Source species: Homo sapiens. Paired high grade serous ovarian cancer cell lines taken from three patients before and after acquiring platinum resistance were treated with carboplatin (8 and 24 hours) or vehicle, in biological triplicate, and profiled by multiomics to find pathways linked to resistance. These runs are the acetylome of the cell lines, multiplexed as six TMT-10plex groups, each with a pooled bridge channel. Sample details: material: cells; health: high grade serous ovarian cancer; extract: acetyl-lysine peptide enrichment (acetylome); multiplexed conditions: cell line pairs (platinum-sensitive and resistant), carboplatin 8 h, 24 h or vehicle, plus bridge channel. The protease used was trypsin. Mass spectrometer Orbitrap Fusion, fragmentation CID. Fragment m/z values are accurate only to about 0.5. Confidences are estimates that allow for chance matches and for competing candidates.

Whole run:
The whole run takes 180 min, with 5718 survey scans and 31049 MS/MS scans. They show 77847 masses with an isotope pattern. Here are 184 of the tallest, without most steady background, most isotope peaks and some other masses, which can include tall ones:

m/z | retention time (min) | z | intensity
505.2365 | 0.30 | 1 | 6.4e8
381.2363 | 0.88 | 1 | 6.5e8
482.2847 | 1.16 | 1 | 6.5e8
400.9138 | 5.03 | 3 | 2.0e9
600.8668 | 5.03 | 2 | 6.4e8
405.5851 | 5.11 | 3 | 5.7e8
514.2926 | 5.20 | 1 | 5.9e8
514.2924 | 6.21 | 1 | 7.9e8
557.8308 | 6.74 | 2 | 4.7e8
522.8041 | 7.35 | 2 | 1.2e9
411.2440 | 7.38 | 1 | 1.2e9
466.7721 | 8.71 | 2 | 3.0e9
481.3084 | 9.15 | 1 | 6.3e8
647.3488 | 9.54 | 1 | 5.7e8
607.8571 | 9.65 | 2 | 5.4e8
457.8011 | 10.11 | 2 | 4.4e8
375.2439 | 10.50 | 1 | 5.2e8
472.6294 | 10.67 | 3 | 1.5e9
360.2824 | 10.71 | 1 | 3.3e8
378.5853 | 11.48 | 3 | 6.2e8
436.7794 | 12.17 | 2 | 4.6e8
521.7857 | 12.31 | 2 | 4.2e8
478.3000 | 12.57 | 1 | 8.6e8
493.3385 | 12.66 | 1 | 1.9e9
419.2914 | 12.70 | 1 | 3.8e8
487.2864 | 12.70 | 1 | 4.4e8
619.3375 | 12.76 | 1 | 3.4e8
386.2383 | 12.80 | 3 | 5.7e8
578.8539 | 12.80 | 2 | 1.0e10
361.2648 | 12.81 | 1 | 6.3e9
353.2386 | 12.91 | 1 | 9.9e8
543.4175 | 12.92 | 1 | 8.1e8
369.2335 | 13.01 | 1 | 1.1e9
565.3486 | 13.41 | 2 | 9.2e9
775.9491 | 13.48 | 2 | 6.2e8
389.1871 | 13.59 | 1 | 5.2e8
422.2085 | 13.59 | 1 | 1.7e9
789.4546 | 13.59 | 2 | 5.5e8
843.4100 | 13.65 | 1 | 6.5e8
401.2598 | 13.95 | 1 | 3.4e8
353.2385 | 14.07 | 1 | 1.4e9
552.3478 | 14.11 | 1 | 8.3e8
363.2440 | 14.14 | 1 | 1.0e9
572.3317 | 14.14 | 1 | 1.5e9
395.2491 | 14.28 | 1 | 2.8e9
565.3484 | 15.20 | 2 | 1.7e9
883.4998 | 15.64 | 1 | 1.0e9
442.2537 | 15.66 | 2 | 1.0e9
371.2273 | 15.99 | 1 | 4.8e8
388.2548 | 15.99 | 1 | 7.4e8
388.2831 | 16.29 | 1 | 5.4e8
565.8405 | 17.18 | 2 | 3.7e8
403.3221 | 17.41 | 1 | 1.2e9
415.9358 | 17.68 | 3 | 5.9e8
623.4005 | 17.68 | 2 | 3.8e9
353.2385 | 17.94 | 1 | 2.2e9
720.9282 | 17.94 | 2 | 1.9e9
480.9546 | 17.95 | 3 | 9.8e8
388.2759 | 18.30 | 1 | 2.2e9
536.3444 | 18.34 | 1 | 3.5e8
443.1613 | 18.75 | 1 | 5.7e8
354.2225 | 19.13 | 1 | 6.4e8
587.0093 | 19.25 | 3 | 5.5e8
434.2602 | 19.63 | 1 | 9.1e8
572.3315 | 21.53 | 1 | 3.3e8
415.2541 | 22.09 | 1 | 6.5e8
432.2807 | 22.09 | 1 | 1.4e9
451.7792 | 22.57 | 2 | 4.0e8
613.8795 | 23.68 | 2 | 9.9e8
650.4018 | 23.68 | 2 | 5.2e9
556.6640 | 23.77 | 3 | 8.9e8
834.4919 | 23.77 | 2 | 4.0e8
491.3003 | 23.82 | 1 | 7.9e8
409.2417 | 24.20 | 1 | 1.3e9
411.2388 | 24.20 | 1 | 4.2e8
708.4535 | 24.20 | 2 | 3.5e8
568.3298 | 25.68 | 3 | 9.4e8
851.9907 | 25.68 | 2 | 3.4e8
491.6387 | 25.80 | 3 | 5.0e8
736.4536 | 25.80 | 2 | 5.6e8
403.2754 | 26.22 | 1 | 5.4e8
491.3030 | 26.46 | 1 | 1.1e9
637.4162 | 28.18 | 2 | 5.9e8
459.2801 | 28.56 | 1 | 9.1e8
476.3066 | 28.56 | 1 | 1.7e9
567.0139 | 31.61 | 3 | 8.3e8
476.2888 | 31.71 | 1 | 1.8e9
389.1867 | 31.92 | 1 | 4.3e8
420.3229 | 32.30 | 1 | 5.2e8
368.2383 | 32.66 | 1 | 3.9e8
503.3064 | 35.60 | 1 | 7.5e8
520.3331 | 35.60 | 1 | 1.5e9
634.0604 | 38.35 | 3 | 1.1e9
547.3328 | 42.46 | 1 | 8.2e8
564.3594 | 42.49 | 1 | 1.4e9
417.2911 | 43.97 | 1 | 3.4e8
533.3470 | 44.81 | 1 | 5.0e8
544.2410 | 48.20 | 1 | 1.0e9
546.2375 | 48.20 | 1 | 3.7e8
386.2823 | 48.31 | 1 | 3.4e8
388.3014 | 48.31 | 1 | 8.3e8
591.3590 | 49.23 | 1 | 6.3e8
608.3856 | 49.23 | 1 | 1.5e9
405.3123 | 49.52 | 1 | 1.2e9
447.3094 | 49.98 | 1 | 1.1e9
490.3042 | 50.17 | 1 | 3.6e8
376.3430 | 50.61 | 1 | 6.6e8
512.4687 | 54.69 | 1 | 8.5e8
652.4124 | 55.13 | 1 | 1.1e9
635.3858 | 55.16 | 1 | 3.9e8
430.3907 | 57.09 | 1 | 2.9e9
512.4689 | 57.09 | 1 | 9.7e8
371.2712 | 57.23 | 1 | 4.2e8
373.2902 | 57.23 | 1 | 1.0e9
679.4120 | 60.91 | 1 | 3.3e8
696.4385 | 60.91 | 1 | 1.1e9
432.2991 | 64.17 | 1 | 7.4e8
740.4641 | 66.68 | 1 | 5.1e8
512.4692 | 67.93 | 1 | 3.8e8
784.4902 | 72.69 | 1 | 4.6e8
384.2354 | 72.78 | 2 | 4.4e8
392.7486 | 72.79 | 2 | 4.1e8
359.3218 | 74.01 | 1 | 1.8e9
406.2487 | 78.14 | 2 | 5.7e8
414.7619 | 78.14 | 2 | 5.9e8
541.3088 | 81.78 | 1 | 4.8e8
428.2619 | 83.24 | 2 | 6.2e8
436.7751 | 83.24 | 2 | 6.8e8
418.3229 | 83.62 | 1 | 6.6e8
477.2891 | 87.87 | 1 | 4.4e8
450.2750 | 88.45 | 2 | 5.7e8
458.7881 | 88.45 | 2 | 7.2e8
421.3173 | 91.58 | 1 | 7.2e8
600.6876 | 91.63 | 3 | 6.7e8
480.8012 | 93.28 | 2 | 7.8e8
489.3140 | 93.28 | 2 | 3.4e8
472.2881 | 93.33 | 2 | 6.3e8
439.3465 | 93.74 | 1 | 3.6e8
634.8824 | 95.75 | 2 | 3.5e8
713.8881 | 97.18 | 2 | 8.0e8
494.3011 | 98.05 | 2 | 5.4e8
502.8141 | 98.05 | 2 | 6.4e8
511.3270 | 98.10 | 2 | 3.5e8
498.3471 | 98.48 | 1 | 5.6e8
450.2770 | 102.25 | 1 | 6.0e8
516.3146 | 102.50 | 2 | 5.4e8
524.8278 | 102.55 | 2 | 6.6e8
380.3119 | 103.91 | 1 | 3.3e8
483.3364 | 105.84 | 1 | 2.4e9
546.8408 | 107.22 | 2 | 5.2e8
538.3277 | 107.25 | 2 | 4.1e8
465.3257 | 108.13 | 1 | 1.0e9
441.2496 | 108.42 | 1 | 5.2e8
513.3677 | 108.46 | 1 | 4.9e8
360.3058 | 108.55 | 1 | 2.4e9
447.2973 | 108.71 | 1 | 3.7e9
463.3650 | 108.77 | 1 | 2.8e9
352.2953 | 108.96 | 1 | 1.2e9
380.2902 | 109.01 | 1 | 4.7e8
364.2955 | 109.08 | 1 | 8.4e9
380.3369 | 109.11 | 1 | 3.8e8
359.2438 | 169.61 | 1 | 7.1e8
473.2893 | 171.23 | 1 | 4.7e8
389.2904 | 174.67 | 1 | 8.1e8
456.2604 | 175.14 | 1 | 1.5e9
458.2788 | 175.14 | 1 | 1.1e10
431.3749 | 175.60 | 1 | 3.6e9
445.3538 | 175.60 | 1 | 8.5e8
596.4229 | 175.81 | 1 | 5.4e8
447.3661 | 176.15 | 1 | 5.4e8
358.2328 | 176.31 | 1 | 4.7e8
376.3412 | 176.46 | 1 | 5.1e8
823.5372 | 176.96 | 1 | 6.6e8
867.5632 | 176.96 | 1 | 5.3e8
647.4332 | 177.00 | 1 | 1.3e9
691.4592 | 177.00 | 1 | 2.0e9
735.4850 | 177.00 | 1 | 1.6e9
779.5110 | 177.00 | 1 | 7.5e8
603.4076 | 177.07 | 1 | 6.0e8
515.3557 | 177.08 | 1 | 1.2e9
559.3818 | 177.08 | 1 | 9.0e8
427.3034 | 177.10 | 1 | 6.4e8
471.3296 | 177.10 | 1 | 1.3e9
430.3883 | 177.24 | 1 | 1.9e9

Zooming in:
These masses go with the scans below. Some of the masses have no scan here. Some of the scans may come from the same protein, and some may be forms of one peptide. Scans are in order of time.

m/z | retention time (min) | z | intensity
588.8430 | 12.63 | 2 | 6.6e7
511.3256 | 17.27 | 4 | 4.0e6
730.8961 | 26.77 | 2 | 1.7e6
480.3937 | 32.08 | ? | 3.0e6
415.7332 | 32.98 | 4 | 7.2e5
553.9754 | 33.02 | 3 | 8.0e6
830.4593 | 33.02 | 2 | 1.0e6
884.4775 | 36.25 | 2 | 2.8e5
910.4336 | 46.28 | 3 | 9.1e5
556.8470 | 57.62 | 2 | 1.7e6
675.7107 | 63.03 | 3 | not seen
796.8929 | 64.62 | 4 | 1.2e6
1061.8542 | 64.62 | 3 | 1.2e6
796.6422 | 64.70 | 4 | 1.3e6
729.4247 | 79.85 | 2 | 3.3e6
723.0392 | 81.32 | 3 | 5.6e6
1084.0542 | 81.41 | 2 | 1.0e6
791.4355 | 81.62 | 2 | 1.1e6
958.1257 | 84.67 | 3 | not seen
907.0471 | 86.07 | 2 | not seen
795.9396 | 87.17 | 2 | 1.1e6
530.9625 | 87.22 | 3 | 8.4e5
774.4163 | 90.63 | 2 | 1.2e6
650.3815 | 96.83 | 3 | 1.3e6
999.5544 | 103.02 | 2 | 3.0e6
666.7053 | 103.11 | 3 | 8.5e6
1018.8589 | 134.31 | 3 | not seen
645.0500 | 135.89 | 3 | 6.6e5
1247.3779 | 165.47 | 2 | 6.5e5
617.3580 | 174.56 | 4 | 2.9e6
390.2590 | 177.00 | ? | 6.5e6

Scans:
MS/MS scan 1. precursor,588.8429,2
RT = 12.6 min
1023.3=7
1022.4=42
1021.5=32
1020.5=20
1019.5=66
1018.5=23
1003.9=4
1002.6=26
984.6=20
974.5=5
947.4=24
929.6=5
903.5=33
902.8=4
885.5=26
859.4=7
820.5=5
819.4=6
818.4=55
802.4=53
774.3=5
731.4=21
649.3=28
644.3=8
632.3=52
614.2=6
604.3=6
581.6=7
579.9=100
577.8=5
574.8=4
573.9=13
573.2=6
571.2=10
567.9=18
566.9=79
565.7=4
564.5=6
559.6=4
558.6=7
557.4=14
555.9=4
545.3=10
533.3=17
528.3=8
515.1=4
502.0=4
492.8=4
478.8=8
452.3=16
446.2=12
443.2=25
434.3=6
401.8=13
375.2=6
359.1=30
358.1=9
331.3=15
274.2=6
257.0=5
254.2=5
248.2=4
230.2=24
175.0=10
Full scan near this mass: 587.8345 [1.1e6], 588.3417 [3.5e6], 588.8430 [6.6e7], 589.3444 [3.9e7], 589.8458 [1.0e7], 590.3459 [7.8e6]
Peak annotations:
175.0,y1 +R
274.2,y2 +V
375.2,y3 +T
545.3,y4 +K(ac)
644.3,y5 +V
731.4,y6 +S
818.4,y7 +S
359.1,b1 +(tmt)-E
446.2,b2 +S
533.3,b3 +S
632.3,b4 +V
802.4,b5 +K(ac)
401.8,b5²⁺
903.5,b6 +T
452.3,b6²⁺
1002.6,b7 +V
358.1,y3-NH3
528.3,y4-NH3
614.2,b4-H2O
885.5,b6-H2O
984.6,b7-H2O
331.3,a1
604.3,a4
974.5,a7
579.9,precursor-H2O²⁺
819.4,y7 isotope
Interpretation: (tmt)-ESSVK(ac)TVR
Estimated confidence: secure, 99%
From: Bromodomain-containing protein 1 (BRD1, O95696)

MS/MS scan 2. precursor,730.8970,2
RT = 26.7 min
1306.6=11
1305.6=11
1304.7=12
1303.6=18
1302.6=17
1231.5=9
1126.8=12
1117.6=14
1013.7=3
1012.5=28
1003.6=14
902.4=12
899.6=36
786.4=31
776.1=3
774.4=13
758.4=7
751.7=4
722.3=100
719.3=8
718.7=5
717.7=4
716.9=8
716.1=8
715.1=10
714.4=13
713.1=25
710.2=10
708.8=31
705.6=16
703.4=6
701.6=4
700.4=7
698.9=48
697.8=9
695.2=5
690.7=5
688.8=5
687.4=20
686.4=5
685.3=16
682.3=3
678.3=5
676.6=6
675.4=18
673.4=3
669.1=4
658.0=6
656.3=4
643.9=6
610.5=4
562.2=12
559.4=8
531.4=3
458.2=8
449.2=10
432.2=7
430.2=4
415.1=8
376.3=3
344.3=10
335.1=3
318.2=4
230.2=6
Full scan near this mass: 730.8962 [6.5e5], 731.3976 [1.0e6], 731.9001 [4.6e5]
Peak annotations:
335.1,y2 +C(cam)R
449.2,y3 +N
562.2,y4 +I
675.4,y5 +L
774.4,y6 +V
902.4,y7 +Q
1003.6,y8 +T
1117.6,y9 +N
344.3,b1 +(tmt)-N
458.2,b2 +N
559.4,b3 +T
687.4,b4 +Q
786.4,b5 +V
899.6,b6 +L
1012.5,b7 +I
1126.8,b8 +N
318.2,y2-NH3
432.2,y3-NH3
430.2,a2
531.4,a3
758.4,a5
722.3,precursor-H2O²⁺
1013.7,b7 isotope
Interpretation: (tmt)-NNTQVLINC(cam)R
Estimated confidence: secure, 99%
From: Small nuclear ribonucleoprotein Sm D2 (SNRPD2, P62316)

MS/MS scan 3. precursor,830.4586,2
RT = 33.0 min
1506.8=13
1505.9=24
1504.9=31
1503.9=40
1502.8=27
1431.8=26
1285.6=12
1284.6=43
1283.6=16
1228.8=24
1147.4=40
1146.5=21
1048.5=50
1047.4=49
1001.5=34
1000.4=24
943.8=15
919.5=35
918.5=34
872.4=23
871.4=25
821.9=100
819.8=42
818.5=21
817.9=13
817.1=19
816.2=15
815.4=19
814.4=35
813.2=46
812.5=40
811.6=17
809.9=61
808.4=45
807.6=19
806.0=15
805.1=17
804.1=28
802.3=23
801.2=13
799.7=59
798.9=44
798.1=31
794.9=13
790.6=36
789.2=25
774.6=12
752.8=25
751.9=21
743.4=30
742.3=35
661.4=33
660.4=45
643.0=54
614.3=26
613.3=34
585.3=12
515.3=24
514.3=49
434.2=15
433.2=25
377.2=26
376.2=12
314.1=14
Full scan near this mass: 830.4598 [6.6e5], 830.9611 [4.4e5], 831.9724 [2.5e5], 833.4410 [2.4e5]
Peak annotations:
376.2,y1 +K(tmt)
433.2,y2 +G
660.4,y4 +GK(ac)
918.5,y6 +EE
1047.4,y7 +E
1146.5,y8 +V
1283.6,y9 +H
377.2,b1 +(tmt)-F
514.3,b2 +H
613.3,b3 +V
742.3,b4 +E
871.4,b5 +E
1000.4,b6 +E
1284.6,b9 +GK(ac)G
585.3,a3 or y3-H2O
1285.6,b9 isotope
Interpretation: (tmt)-FHVEEEGK(ac)GK(tmt)
Estimated confidence: secure, 99%
From: Phosphoglycerate kinase 1 (PGK1, P00558)

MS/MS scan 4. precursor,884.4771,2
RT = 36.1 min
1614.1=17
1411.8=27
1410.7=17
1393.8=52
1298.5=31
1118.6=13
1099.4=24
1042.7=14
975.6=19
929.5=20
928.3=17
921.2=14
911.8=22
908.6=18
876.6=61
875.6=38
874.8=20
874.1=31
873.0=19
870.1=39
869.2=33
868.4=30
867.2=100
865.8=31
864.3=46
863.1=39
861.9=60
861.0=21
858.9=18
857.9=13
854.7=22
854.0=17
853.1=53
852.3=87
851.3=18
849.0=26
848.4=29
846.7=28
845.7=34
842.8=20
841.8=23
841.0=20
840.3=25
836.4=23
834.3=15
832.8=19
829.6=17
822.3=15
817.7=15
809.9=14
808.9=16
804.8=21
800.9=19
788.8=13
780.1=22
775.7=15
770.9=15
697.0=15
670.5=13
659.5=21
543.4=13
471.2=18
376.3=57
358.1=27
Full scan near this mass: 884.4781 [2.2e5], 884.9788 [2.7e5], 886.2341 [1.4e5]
Peak annotations:
376.3,y1 +K(tmt)
928.3,y5
1410.7,y9
358.1,b1 +(tmt)-Q
471.2,b2 +L
670.5,b4 +AQ
840.3,b5 +K(ac)
822.3,b5-H2O
697.0,b9²⁺ or y9-H2O²⁺
875.6,precursor-H2O²⁺
Interpretation: (tmt)-QLAQK(ac)YNC(cam)DK(tmt)
Estimated confidence: probable, 95%
From: Ubiquitin-ribosomal protein eL40 fusion protein (UBA52, P62987)

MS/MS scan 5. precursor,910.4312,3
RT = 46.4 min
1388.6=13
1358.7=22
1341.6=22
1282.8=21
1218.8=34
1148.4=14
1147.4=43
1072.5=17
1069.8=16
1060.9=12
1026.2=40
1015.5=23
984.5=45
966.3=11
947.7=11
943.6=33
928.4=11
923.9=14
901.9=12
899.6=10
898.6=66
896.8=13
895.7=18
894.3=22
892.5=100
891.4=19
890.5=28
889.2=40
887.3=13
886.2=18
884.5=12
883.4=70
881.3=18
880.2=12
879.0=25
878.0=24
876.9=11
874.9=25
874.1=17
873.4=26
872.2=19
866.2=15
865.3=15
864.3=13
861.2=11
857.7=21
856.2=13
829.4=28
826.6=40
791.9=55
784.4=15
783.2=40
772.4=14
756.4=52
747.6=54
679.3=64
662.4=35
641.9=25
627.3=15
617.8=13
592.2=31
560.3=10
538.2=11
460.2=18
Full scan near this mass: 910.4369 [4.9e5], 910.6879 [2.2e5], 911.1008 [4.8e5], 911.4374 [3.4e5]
Peak annotations:
592.2,y5
679.3,y6 +S
826.6,y7 +F
883.4,y8 +G
984.5,y9 +T
1147.4,y10 +Y
1388.6,y12 +K(ac)A
829.4,y15²⁺ +PTA
460.2,b2 +(tmt)-ET
772.4,b5 +PSQ
1015.5,b7 +EN
1072.5,b8 +G
1341.6,b11 +PTA
756.4,b12²⁺ +K(ac)
791.9,b13²⁺ +A
923.9,b15²⁺ +YT
1026.2,b17²⁺ +GF
1069.8,b18²⁺ +S
662.4,b11-H2O²⁺
747.6,b12-H2O²⁺
943.6,b16-H2O²⁺
873.4,b14²⁺ or a6
884.5,y8 isotope
1148.4,y10 isotope
Interpretation: (tmt)-ETPSQENGPTAK(ac)AYTGFSSNSER
Estimated confidence: secure, 99%
From: Protein phosphatase 1G (PPM1G, O15355)

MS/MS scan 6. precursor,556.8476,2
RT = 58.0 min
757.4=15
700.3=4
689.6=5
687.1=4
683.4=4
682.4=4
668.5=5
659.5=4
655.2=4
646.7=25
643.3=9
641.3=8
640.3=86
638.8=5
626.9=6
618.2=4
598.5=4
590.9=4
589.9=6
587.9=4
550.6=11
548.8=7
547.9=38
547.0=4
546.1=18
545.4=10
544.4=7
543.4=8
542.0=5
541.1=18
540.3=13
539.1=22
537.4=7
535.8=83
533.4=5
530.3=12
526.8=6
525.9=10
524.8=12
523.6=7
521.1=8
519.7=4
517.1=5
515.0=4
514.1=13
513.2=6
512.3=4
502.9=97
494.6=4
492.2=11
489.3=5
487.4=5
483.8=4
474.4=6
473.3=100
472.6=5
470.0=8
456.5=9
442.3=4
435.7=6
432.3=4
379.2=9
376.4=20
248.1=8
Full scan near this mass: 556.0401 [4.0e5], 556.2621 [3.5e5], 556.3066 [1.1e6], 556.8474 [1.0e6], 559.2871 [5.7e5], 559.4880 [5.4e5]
Peak annotations:
376.4,y1 +K(tmt)
473.3,y2 +P
643.3,y3 +K(ac)
757.4,y4 +N
379.2,y4²⁺
492.2,y6²⁺ +LL
470.0,b4
640.3,b5 +K(ac)
547.9,precursor-H2O²⁺
474.4,y2 isotope
641.3,b5 isotope
Interpretation: (ac)-SLLNK(ac)PK(tmt)
Estimated confidence: secure, 99%
From: Small nuclear ribonucleoprotein Sm D2 (SNRPD2, P62316)

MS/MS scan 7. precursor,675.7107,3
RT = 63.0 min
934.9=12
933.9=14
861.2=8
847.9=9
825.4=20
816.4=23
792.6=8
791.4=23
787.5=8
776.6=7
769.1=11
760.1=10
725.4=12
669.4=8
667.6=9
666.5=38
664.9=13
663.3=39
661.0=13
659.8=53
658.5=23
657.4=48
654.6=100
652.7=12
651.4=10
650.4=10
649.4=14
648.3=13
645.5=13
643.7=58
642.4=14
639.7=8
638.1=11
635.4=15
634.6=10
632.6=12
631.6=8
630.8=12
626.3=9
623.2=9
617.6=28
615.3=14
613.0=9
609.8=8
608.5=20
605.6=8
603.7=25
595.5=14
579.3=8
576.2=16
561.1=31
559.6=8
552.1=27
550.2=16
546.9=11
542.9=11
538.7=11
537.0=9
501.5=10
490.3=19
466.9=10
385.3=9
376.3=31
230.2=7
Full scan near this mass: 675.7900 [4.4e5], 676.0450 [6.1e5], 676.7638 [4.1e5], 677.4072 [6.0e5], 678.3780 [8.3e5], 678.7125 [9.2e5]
Peak annotations:
376.3,y1 +K(tmt)
490.3,y2 +N
791.4,y4 +DW
385.3,b4²⁺
466.9,b5²⁺ +Y
561.1,b7²⁺ +ST
617.6,b8²⁺ +I
669.4,precursor-H2O³⁺
792.6,y4 isotope
Interpretation: (tmt)-RHVFYSTIDWNK(tmt) picked at isotope +1
Estimated confidence: probable, 95%
From: Ribosomal protein S6 kinase alpha-1 (RPS6KA1, Q15418)

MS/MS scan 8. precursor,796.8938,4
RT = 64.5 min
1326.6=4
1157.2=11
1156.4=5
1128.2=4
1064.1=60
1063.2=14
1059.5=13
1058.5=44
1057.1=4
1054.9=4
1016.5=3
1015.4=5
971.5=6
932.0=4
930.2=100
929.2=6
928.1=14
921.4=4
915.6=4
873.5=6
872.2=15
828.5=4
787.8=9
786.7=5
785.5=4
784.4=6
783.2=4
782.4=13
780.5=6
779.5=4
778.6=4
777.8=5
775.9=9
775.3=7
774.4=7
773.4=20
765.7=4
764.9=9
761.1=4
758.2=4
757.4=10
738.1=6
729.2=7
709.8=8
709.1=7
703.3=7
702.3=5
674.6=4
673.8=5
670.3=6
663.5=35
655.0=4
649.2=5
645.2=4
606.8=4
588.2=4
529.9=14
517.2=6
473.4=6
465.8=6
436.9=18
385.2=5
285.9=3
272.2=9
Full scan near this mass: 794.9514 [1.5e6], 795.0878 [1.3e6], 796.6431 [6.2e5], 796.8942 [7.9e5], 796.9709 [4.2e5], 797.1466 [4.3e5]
Peak annotations:
272.2,y2 +PR
385.2,y3 +L
757.4,y6 +SDK(ac)
828.5,y7 +A
673.8,y12²⁺
702.3,y13²⁺ +G
930.2,y18²⁺
1128.2,y22²⁺
773.4,b6
436.9,b7²⁺ +V
1058.5,b9 +GE
663.5,b12²⁺ +PGI
529.9,b9²⁺ or y15-NH3³⁺
782.4,b15-H2O²⁺ or b15-NH3²⁺
774.4,b6 isotope
1059.5,b9 isotope
Interpretation: (tmt)-GTEAGQVGEPGIPTGEAGPSC(cam)SSASDK(ac)LPR picked at isotope +1
Estimated confidence: secure, 99%
From: Protein phosphatase 1G (PPM1G, O15355)

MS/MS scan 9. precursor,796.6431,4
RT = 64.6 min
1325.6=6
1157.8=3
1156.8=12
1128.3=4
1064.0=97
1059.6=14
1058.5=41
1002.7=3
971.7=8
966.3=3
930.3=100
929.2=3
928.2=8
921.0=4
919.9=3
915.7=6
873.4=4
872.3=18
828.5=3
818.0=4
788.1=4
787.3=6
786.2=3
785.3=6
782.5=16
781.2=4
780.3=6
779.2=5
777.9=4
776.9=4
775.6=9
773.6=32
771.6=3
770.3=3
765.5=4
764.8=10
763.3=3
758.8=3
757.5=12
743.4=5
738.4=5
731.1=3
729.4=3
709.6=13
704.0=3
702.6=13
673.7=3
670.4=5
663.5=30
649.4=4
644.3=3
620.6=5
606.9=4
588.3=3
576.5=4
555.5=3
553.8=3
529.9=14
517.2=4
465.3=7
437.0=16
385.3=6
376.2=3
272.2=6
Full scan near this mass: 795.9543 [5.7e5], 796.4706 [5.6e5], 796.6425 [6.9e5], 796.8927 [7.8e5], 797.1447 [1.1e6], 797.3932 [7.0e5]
Peak annotations:
272.2,y2 +PR
385.3,y3 +L
555.5,y4 +K(ac)
670.4,y5 +D
757.5,y6 +S
828.5,y7 +A
915.7,y8 +S
702.6,y13²⁺
930.3,y18²⁺
1064.0,y21²⁺ +PGI
709.6,y21³⁺
1128.3,y22²⁺ +E
1156.8,y23²⁺ +G
517.2,b3 +(tmt)-GTE
588.3,b4 +A
773.6,b6 +GQ
437.0,b7²⁺ +V
1058.5,b9 +GE
663.5,b12²⁺ +PGI
529.9,b9²⁺ or y15-NH3³⁺
872.3,b7 or y17-H2O²⁺
1059.6,b9 isotope
Interpretation: (tmt)-GTEAGQVGEPGIPTGEAGPSC(cam)SSASDK(ac)LPR
Estimated confidence: secure, 99%
From: Protein phosphatase 1G (PPM1G, O15355)

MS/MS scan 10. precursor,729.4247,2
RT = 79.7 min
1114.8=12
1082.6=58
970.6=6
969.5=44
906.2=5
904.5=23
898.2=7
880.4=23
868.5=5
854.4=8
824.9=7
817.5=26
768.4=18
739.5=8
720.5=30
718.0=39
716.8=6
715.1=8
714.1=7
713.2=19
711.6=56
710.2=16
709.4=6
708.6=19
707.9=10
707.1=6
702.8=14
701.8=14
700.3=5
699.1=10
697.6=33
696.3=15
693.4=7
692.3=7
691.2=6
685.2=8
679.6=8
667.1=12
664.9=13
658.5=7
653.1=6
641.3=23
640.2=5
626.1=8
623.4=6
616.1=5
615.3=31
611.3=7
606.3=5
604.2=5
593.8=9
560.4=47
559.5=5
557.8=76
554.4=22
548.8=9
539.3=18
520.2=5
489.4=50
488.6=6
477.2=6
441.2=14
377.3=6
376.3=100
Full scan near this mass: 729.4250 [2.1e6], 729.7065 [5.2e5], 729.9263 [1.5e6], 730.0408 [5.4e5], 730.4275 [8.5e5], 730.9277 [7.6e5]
Peak annotations:
376.3,y1 +K(tmt)
489.4,y2 +L
560.4,y3 +A
817.5,y5 +SK(ac)
904.5,y6 +S
1114.8,y8 +PL
557.8,y8²⁺
615.3,y9²⁺ +D
664.9,y10²⁺ +V
441.2,b4
554.4,b5 +L
641.3,b6 +S
969.5,b9 +SK(ac)A
1082.6,b10 +L
548.8,y8-H2O²⁺
623.4,b6-H2O
710.2,b7-H2O
880.4,b8-H2O
720.5,precursor-H2O²⁺
377.3,y1 isotope
970.6,b9 isotope
Interpretation: (ac)-SVDPLSSK(ac)ALK(tmt)
Estimated confidence: secure, 99%
From: Transcription factor MafF (MAFF, Q9ULX9)

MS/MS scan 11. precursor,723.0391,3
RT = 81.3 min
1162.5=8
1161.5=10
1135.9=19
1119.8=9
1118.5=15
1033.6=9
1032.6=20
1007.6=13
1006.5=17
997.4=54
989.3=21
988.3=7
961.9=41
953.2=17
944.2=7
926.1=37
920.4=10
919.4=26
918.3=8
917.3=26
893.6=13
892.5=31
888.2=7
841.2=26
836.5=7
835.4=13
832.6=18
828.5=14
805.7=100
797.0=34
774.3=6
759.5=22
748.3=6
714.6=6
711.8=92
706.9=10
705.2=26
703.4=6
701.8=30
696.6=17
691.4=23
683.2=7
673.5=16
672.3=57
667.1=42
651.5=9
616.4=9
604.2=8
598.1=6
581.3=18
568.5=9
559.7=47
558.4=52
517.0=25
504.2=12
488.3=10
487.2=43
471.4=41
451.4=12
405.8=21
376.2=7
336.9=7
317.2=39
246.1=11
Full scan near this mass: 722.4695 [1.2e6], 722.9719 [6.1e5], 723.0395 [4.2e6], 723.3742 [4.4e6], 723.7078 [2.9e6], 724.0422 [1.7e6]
Peak annotations:
246.1,y2 +AR
487.2,y4 +K(ac)A
558.4,y5 +A
835.4,y7 +NY
892.5,y8 +G
1006.5,y9 +N
504.2,y9²⁺
568.5,y10²⁺ +E
705.2,y12²⁺ +C(cam)I
748.3,y13²⁺ +S
672.3,b4
759.5,b5 +S
919.4,b6 +C(cam)
1032.6,b7 +I
517.0,b7²⁺
1161.5,b8 +E
581.3,b8²⁺
667.1,b10²⁺ +NG
805.7,b12²⁺ +NY
841.2,b13²⁺ +A
961.9,b15²⁺ +K(ac)A
997.4,b16²⁺ +A
703.4,y6-H2O
317.2,y3 or b1
926.1,y16²⁺ or b14²⁺
488.3,y4 isotope
673.5,b4 isotope
836.5,y7 isotope
893.6,y8 isotope
920.4,b6 isotope
1007.6,y9 isotope
1033.6,b7 isotope
1162.5,b8 isotope
Interpretation: (tmt)-SELISC(cam)IENGNYAK(ac)AAR
Estimated confidence: secure, 99%
From: Bromodomain-containing protein 1 (BRD1, O95696)

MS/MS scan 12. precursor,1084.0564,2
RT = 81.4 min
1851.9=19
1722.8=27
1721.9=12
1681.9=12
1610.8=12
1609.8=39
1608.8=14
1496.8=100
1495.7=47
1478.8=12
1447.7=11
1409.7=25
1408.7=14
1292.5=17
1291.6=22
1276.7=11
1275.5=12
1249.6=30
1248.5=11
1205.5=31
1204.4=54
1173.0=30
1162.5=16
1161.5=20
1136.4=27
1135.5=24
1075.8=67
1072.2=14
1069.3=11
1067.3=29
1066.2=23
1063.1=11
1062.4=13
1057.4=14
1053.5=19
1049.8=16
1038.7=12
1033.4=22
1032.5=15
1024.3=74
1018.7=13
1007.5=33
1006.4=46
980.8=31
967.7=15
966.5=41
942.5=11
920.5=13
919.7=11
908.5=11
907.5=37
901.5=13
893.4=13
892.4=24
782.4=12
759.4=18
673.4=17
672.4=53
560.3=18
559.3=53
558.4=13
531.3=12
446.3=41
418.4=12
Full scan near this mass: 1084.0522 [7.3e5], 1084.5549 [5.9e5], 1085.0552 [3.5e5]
The same neutral mass as scan 11, in a different charge state and at about the same time. The peaks in common include that scan's b4, b5, b7, b8, y5, y8 and y9.
Peak annotations:
558.4,y5
892.4,y8 +GNY
1006.4,y9 +N
1135.5,y10 +E
1248.5,y11 +I
1408.7,y12 +C(cam)
1495.7,y13 +S
1608.8,y14 +I
1721.9,y15 +L
446.3,b2 +(tmt)-SE
559.3,b3 +L
672.4,b4 +I
759.4,b5 +S
1032.5,b7 +C(cam)I
1161.5,b8 +E
1275.5,b9 +N
1609.8,b12 +GNY
1478.8,y13-NH3
901.5,b6-H2O
531.3,a3
560.3,b3 isotope
673.4,b4 isotope
893.4,y8 isotope
1007.5,y9 isotope
1162.5,b8 isotope
1276.7,b9 isotope
1610.8,b12 isotope
Interpretation: (tmt)-SELISC(cam)IENGNYAK(ac)AAR
Estimated confidence: secure, 99%
From: Bromodomain-containing protein 1 (BRD1, O95696)

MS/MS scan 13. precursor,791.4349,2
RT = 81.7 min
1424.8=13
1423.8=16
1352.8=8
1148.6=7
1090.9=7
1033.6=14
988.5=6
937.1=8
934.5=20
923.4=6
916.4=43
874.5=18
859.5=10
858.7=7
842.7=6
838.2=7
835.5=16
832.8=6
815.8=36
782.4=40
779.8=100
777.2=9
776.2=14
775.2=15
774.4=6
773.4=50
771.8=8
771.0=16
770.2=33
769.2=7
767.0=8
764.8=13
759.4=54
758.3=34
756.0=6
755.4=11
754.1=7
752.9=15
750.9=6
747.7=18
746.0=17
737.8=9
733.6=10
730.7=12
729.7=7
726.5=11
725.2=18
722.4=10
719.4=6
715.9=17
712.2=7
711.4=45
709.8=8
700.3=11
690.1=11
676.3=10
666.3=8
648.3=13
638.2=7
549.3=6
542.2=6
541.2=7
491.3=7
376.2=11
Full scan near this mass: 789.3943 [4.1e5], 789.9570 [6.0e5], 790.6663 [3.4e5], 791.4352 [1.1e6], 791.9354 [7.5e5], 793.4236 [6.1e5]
Peak annotations:
549.3,y5
988.5,y9
1148.6,y10 +C(cam)
722.4,b4
835.5,b5 +L
934.5,b6 +V
1033.6,b7 +V
648.3,y6 or y11²⁺
782.4,precursor-H2O²⁺
Interpretation: (tmt)-GFC(cam)QLVVSSSLR
Estimated confidence: secure, 99%
From: Solute carrier family 12 member 7 (SLC12A7, Q9Y666)

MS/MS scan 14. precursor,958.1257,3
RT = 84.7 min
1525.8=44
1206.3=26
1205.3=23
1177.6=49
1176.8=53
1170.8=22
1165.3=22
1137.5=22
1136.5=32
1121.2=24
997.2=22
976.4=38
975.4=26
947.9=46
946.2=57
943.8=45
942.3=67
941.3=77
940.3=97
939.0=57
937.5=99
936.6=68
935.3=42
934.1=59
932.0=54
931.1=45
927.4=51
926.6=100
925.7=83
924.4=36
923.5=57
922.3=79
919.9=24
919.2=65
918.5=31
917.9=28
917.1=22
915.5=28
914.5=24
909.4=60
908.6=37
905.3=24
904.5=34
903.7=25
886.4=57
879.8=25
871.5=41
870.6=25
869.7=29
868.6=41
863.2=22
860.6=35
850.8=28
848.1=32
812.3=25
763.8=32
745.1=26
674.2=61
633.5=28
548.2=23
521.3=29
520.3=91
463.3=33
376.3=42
Peak annotations:
376.3,y1 +K(tmt)
463.3,y2 +S
520.3,y3 +G
633.5,y4 +I
922.3,y6 +C(cam)E
1136.5,y8 +DV
674.2,y10²⁺ +PI
947.9,y15²⁺
763.8,b11²⁺
812.3,b12²⁺ +P
868.6,b13²⁺ +I
925.7,b14²⁺ +D
975.4,b15²⁺ +V
1176.8,b18²⁺ +C(cam)EI
1205.3,b19²⁺ +G
917.1,b14-H2O²⁺
521.3,y3 isotope
923.5,y6 isotope
1137.5,y8 isotope
Interpretation: (tmt)-DK(ac)STNC(cam)FGDNDPIDVC(cam)EIGSK(tmt) picked at isotope +1
Estimated confidence: secure, 98%
From: Inorganic pyrophosphatase 2, mitochondrial (PPA2, Q9H2U2)

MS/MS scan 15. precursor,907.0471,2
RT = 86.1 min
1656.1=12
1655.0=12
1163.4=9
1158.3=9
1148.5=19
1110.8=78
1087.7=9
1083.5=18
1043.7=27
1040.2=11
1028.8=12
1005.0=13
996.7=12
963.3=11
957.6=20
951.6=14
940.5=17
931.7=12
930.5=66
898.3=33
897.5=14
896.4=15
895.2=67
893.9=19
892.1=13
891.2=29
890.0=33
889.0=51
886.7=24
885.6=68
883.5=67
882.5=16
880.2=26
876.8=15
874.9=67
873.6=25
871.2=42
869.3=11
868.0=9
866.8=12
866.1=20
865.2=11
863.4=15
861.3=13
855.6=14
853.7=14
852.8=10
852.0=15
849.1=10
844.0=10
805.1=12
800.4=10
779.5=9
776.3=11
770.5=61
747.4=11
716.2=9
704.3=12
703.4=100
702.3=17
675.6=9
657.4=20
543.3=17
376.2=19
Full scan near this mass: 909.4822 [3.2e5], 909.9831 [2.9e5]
Peak annotations:
376.2,y1 +K(tmt)
703.4,y4 +PTE
873.6,y5 +K(ac)
930.5,y6 +G
1043.7,y7 +I
543.3,b3 +(tmt)-AIE
657.4,b4 +N
770.5,b5 +L
883.5,b6 +I
940.5,b7 +G
1110.8,b8 +K(ac)
855.6,a6 or y5-H2O
898.3,precursor-H2O²⁺
704.3,y4 isotope
Interpretation: (tmt)-AIENLIGK(ac)PTEK(tmt)
Estimated confidence: secure, 99%
From: Remodeling and spacing factor 1 (RSF1, Q96T23)

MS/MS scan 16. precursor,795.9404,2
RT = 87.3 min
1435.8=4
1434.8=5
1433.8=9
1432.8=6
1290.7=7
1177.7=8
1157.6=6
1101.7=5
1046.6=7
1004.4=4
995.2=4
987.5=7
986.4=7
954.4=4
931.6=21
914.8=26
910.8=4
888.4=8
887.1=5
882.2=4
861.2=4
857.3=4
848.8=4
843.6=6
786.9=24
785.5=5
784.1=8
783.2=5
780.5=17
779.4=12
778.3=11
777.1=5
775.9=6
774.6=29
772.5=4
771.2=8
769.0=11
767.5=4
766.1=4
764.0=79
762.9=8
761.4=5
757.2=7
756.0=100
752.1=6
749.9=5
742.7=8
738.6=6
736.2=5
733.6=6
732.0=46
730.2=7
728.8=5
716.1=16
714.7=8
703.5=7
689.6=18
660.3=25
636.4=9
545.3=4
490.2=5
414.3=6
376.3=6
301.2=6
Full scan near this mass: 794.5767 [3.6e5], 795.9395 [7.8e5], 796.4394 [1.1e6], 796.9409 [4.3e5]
Peak annotations:
703.5,y6
931.6,y8 +EV
1046.6,y9 +D
1177.7,y10 +M
1290.7,y11 +L
301.2,b1 +(tmt)-A
414.3,b2 +L
545.3,b3 +M
660.3,b4 +D
888.4,b6 +EV
987.5,b7 +V
1157.6,b8 +K(ac)
785.5,y7-NH3
761.4,a5
786.9,precursor-H2O²⁺
Interpretation: (tmt)-ALMDEVVK(ac)ATSR
Estimated confidence: secure, 99%
From: Phosphoglycerate kinase 1 (PGK1, P00558)

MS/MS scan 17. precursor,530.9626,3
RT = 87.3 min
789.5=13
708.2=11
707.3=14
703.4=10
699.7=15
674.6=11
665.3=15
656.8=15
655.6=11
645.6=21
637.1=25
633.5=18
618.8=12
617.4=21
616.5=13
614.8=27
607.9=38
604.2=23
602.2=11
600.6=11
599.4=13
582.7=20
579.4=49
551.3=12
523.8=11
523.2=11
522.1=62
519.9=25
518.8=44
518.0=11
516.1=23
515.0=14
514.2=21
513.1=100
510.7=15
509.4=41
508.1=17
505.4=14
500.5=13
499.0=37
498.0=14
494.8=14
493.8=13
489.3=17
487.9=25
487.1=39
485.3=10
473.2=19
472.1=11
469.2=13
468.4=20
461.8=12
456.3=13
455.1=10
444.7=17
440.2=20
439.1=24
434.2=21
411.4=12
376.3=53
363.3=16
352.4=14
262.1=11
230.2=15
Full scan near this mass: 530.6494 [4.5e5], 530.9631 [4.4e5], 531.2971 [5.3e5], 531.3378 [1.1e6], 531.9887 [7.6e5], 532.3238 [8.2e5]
Peak annotations:
262.1,y2 +SR
363.3,y3 +T
434.2,y4 +A
604.2,y5 +K(ac)
703.4,y6 +V
352.4,y6²⁺
523.8,y9²⁺ +DEV
789.5,b5
444.7,b6²⁺ +V
579.4,b8²⁺ +VK(ac)
Interpretation: (tmt)-ALMDEVVK(ac)ATSR
Estimated confidence: secure, 99%
From: Phosphoglycerate kinase 1 (PGK1, P00558)

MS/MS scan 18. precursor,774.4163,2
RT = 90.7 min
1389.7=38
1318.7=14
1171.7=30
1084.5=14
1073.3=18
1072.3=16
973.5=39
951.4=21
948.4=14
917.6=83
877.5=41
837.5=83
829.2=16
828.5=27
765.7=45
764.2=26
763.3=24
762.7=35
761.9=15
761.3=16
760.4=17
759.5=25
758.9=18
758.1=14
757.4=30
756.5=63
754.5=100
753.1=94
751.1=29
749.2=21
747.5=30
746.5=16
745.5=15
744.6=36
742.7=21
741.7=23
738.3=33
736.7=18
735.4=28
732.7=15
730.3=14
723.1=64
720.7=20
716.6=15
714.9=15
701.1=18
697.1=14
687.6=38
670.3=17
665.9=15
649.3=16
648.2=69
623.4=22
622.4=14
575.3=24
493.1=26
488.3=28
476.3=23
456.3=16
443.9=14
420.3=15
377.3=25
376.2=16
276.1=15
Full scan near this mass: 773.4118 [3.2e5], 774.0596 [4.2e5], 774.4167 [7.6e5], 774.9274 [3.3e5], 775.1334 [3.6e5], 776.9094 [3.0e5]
Peak annotations:
973.5,y8
1072.3,y9 +V
1171.7,y10 +V
377.3,b1 +(tmt)-F
476.3,b2 +V
575.3,b3 +V
738.3,b4 +Y
951.4,b6 +NV
765.7,precursor-H2O²⁺
Interpretation: (tmt)-FVVYNVYMAGR
Estimated confidence: probable, 90%
From: Sorting nexin-27 (SNX27, Q96L92)

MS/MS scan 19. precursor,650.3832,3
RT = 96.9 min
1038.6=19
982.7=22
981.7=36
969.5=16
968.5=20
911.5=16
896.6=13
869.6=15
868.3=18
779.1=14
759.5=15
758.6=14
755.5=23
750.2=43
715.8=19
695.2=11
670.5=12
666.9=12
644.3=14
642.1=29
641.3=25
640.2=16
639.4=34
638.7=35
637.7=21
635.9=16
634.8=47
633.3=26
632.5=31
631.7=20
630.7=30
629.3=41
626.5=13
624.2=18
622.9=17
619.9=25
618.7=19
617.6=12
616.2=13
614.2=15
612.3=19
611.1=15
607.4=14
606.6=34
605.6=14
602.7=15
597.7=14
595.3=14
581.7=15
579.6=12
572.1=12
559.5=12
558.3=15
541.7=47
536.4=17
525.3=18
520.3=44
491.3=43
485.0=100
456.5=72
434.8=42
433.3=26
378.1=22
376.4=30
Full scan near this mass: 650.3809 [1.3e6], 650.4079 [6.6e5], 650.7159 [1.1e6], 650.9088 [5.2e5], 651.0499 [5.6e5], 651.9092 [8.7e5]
Peak annotations:
376.4,y1 +K(tmt)
433.3,y2 +G
520.3,y3 +S
911.5,y6 +PM(ox)F
456.5,y6²⁺
968.5,y7 +G
485.0,y7²⁺
541.7,y8²⁺ +L
755.5,b5
981.7,b7 +IL
491.3,b7²⁺
642.1,b10²⁺ +GPM(ox)
639.4,b4-NH3
750.2,b12-H2O²⁺
982.7,b7 isotope
Interpretation: (tmt)-GQIQVILGPM(ox)FSGK(tmt)
Estimated confidence: secure, 99%
From: Thymidine kinase, cytosolic (TK1, P04183)

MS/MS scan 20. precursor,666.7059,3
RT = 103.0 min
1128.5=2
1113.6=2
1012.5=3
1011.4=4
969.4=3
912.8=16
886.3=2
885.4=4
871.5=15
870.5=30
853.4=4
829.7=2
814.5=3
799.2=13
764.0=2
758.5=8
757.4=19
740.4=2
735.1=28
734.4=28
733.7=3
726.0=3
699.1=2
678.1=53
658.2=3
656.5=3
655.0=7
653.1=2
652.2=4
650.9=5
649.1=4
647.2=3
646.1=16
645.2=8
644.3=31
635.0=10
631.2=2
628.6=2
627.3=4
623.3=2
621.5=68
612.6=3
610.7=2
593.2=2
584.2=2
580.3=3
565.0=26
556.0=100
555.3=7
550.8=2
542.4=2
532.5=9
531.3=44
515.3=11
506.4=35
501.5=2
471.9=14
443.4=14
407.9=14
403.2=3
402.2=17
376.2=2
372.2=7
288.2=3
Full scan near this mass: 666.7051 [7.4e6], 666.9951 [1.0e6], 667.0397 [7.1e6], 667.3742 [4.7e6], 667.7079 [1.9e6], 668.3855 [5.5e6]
Peak annotations:
288.2,y2 +LR
402.2,y3 +N
531.3,y4 +E
644.3,y5 +L
757.4,y6 +L
870.5,y7 +I
1113.6,y10 +GSV
646.1,b4
814.5,b6 +PA
407.9,b6²⁺
885.4,b7 +A
443.4,b7²⁺
471.9,b8²⁺ +G
515.3,b9²⁺ +S
1128.5,b10 +V
565.0,b10²⁺
621.5,b11²⁺ +I
678.1,b12²⁺ +L
799.2,b14²⁺ +LE
912.8,b16²⁺ +NL
627.3,y5-NH3
740.4,y6-NH3
1011.4,b9-H2O
506.4,b9-H2O²⁺
556.0,b10-H2O²⁺
734.4,b13²⁺ or y14²⁺
403.2,y3 isotope
532.5,y4 isotope
645.2,y5 isotope
647.2,b4 isotope
758.5,y6 isotope
871.5,y7 isotope
886.3,b7 isotope
1012.5,b9-H2O isotope
Interpretation: (tmt)-AC(cam)ANPAAGSVILLENLR
Estimated confidence: secure, 99%
From: Phosphoglycerate kinase 1 (PGK1, P00558)

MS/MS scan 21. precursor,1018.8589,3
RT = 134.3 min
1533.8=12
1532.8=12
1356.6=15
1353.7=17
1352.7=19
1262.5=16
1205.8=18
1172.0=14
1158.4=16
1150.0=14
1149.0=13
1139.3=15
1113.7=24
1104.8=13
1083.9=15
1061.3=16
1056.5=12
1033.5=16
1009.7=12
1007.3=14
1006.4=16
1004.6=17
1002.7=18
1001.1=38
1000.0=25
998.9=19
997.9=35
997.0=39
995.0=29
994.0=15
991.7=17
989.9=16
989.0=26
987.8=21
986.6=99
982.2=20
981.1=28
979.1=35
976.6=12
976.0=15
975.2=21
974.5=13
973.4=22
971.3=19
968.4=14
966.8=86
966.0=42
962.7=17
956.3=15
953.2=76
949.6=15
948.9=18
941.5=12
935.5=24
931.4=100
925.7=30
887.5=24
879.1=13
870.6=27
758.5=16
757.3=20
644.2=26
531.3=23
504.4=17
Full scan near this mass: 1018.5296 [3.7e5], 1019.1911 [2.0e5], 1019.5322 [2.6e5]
Peak annotations:
531.3,y4
757.3,y6 +LL
870.6,y7 +I
1113.7,y10 +GSV
1352.7,y13 +PAA
887.5,b6
986.6,b7 +V
1356.6,b10 +EK(ac)A
935.5,b15²⁺
1205.8,b21²⁺
1262.5,b22²⁺ +L
968.4,b7-H2O
1149.0,b20²⁺ or y21²⁺
987.8,b7 isotope
1353.7,y13 isotope
Interpretation: (tmt)-DC(cam)VGPEVEK(ac)AC(cam)ANPAAGSVILLENLR picked at isotope +1
Estimated confidence: probable, 85%
From: Phosphoglycerate kinase 1 (PGK1, P00558)

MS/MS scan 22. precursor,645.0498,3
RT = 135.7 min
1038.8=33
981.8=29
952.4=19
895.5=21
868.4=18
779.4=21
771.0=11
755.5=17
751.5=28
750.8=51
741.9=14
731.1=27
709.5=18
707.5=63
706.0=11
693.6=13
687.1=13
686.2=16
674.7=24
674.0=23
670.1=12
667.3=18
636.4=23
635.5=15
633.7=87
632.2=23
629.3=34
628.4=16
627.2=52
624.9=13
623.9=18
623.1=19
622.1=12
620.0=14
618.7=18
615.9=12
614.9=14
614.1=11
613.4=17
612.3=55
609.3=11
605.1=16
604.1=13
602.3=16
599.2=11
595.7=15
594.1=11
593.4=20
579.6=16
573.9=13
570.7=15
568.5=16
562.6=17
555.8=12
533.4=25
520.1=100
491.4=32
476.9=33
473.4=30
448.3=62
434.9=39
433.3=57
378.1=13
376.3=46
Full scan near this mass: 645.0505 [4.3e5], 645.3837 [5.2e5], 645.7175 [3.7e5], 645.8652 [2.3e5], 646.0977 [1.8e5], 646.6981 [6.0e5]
Against scan 19, this peptide measures about 16.00 Da lighter. Recurring here: that scan's b5, b7, b7²⁺, y1 and y2. Shifted by that mass, divided by the ion's charge: scan 19's b10²⁺ to 633.7, y6 to 895.5, y6²⁺ to 448.3, y7²⁺ to 476.9, y8²⁺ to 533.4.
Peak annotations:
376.3,y1 +K(tmt)
433.3,y2 +G
667.3,y4 +FS
895.5,y6 +PM
448.3,y6²⁺
476.9,y7²⁺ +G
533.4,y8²⁺ +L
755.5,b5
868.4,b6 +I
981.8,b7 +L
491.4,b7²⁺
1038.8,b8 +G
520.1,b8²⁺
568.5,b9²⁺ +P
633.7,b10²⁺ +M
707.5,b11²⁺ +F
750.8,b12²⁺ +S
779.4,b13²⁺ +G
Interpretation: (tmt)-GQIQVILGPMFSGK(tmt)
Estimated confidence: secure, 99%
From: Thymidine kinase, cytosolic (TK1, P04183)

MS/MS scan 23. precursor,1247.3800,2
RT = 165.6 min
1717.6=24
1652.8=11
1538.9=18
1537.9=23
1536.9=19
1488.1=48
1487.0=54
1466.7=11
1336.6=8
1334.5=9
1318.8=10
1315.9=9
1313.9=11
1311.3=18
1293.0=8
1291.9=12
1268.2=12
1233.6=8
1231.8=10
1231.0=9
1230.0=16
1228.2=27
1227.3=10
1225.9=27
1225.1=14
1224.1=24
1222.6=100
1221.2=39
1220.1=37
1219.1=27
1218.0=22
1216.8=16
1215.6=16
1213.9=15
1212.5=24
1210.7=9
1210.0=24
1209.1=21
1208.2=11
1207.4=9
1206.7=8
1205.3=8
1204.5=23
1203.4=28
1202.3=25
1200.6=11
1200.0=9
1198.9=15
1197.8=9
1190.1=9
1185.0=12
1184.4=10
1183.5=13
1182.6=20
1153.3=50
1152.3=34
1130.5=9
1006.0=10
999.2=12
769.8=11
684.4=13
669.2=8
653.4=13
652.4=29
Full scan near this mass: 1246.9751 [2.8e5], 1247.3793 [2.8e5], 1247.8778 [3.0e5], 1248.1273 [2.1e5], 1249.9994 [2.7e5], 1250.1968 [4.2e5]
Peak annotations: no assignments
Interpretation: unidentified

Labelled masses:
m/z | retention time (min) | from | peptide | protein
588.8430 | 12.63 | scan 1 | (tmt)-ESSVK(ac)TVR | BRD1
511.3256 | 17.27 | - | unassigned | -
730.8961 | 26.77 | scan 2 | (tmt)-NNTQVLINC(cam)R | SNRPD2
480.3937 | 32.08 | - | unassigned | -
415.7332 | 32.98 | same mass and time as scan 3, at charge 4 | (tmt)-FHVEEEGK(ac)GK(tmt) | PGK1
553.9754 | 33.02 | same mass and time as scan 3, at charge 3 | (tmt)-FHVEEEGK(ac)GK(tmt) | PGK1
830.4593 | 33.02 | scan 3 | (tmt)-FHVEEEGK(ac)GK(tmt) | PGK1
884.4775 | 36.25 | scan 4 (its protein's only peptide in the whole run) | (tmt)-QLAQK(ac)YNC(cam)DK(tmt) | UBA52 (rests on one peptide)
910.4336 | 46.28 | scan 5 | (tmt)-ETPSQENGPTAK(ac)AYTGFSSNSER | PPM1G
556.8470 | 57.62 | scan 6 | (ac)-SLLNK(ac)PK(tmt) | SNRPD2
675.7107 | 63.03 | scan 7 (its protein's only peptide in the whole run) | (tmt)-RHVFYSTIDWNK(tmt) picked at isotope +1 | RPS6KA1 (rests on one peptide)
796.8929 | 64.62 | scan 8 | (tmt)-GTEAGQVGEPGIPTGEAGPSC(cam)SSASDK(ac)LPR picked at isotope +1 | PPM1G
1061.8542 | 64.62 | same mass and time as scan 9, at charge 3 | (tmt)-GTEAGQVGEPGIPTGEAGPSC(cam)SSASDK(ac)LPR | PPM1G
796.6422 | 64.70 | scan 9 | (tmt)-GTEAGQVGEPGIPTGEAGPSC(cam)SSASDK(ac)LPR | PPM1G
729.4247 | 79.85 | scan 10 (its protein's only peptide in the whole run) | (ac)-SVDPLSSK(ac)ALK(tmt) | MAFF (rests on one peptide)
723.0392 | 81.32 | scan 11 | (tmt)-SELISC(cam)IENGNYAK(ac)AAR | BRD1
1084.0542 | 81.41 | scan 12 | (tmt)-SELISC(cam)IENGNYAK(ac)AAR | BRD1
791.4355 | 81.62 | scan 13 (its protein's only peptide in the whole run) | (tmt)-GFC(cam)QLVVSSSLR | SLC12A7 (rests on one peptide)
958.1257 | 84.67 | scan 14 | (tmt)-DK(ac)STNC(cam)FGDNDPIDVC(cam)EIGSK(tmt) picked at isotope +1 | PPA2
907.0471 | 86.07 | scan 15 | (tmt)-AIENLIGK(ac)PTEK(tmt) | RSF1
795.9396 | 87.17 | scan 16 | (tmt)-ALMDEVVK(ac)ATSR | PGK1
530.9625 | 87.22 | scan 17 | (tmt)-ALMDEVVK(ac)ATSR | PGK1
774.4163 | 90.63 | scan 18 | (tmt)-FVVYNVYMAGR | SNX27
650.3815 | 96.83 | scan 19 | (tmt)-GQIQVILGPM(ox)FSGK(tmt) | TK1
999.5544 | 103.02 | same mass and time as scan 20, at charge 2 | (tmt)-AC(cam)ANPAAGSVILLENLR | PGK1
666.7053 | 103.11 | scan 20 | (tmt)-AC(cam)ANPAAGSVILLENLR | PGK1
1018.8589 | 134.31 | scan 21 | (tmt)-DC(cam)VGPEVEK(ac)AC(cam)ANPAAGSVILLENLR picked at isotope +1 | PGK1
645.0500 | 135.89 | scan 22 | (tmt)-GQIQVILGPMFSGK(tmt) | TK1
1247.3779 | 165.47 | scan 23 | unassigned | -
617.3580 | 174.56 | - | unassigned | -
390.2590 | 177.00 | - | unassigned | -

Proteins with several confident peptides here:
- Scans 1, 11 and 12: 2 peptides of Bromodomain-containing protein 1 (BRD1, O95696). These scans cover residues 414-421 and 890-906 of its 1058 residues.
- Scans 2 and 6: 2 peptides of Small nuclear ribonucleoprotein Sm D2 (SNRPD2, P62316). These scans cover residues 2-8 and 38-47 of its 118 residues.
- Scans 3, 16, 17, 20 and 21: 4 peptides of Phosphoglycerate kinase 1 (PGK1, P00558). These scans cover residues 98-133 and 354-365 of its 417 residues.
- Scans 5, 8 and 9: 2 peptides of Protein phosphatase 1G (PPM1G, O15355). These scans cover residues 198-250 of its 546 residues.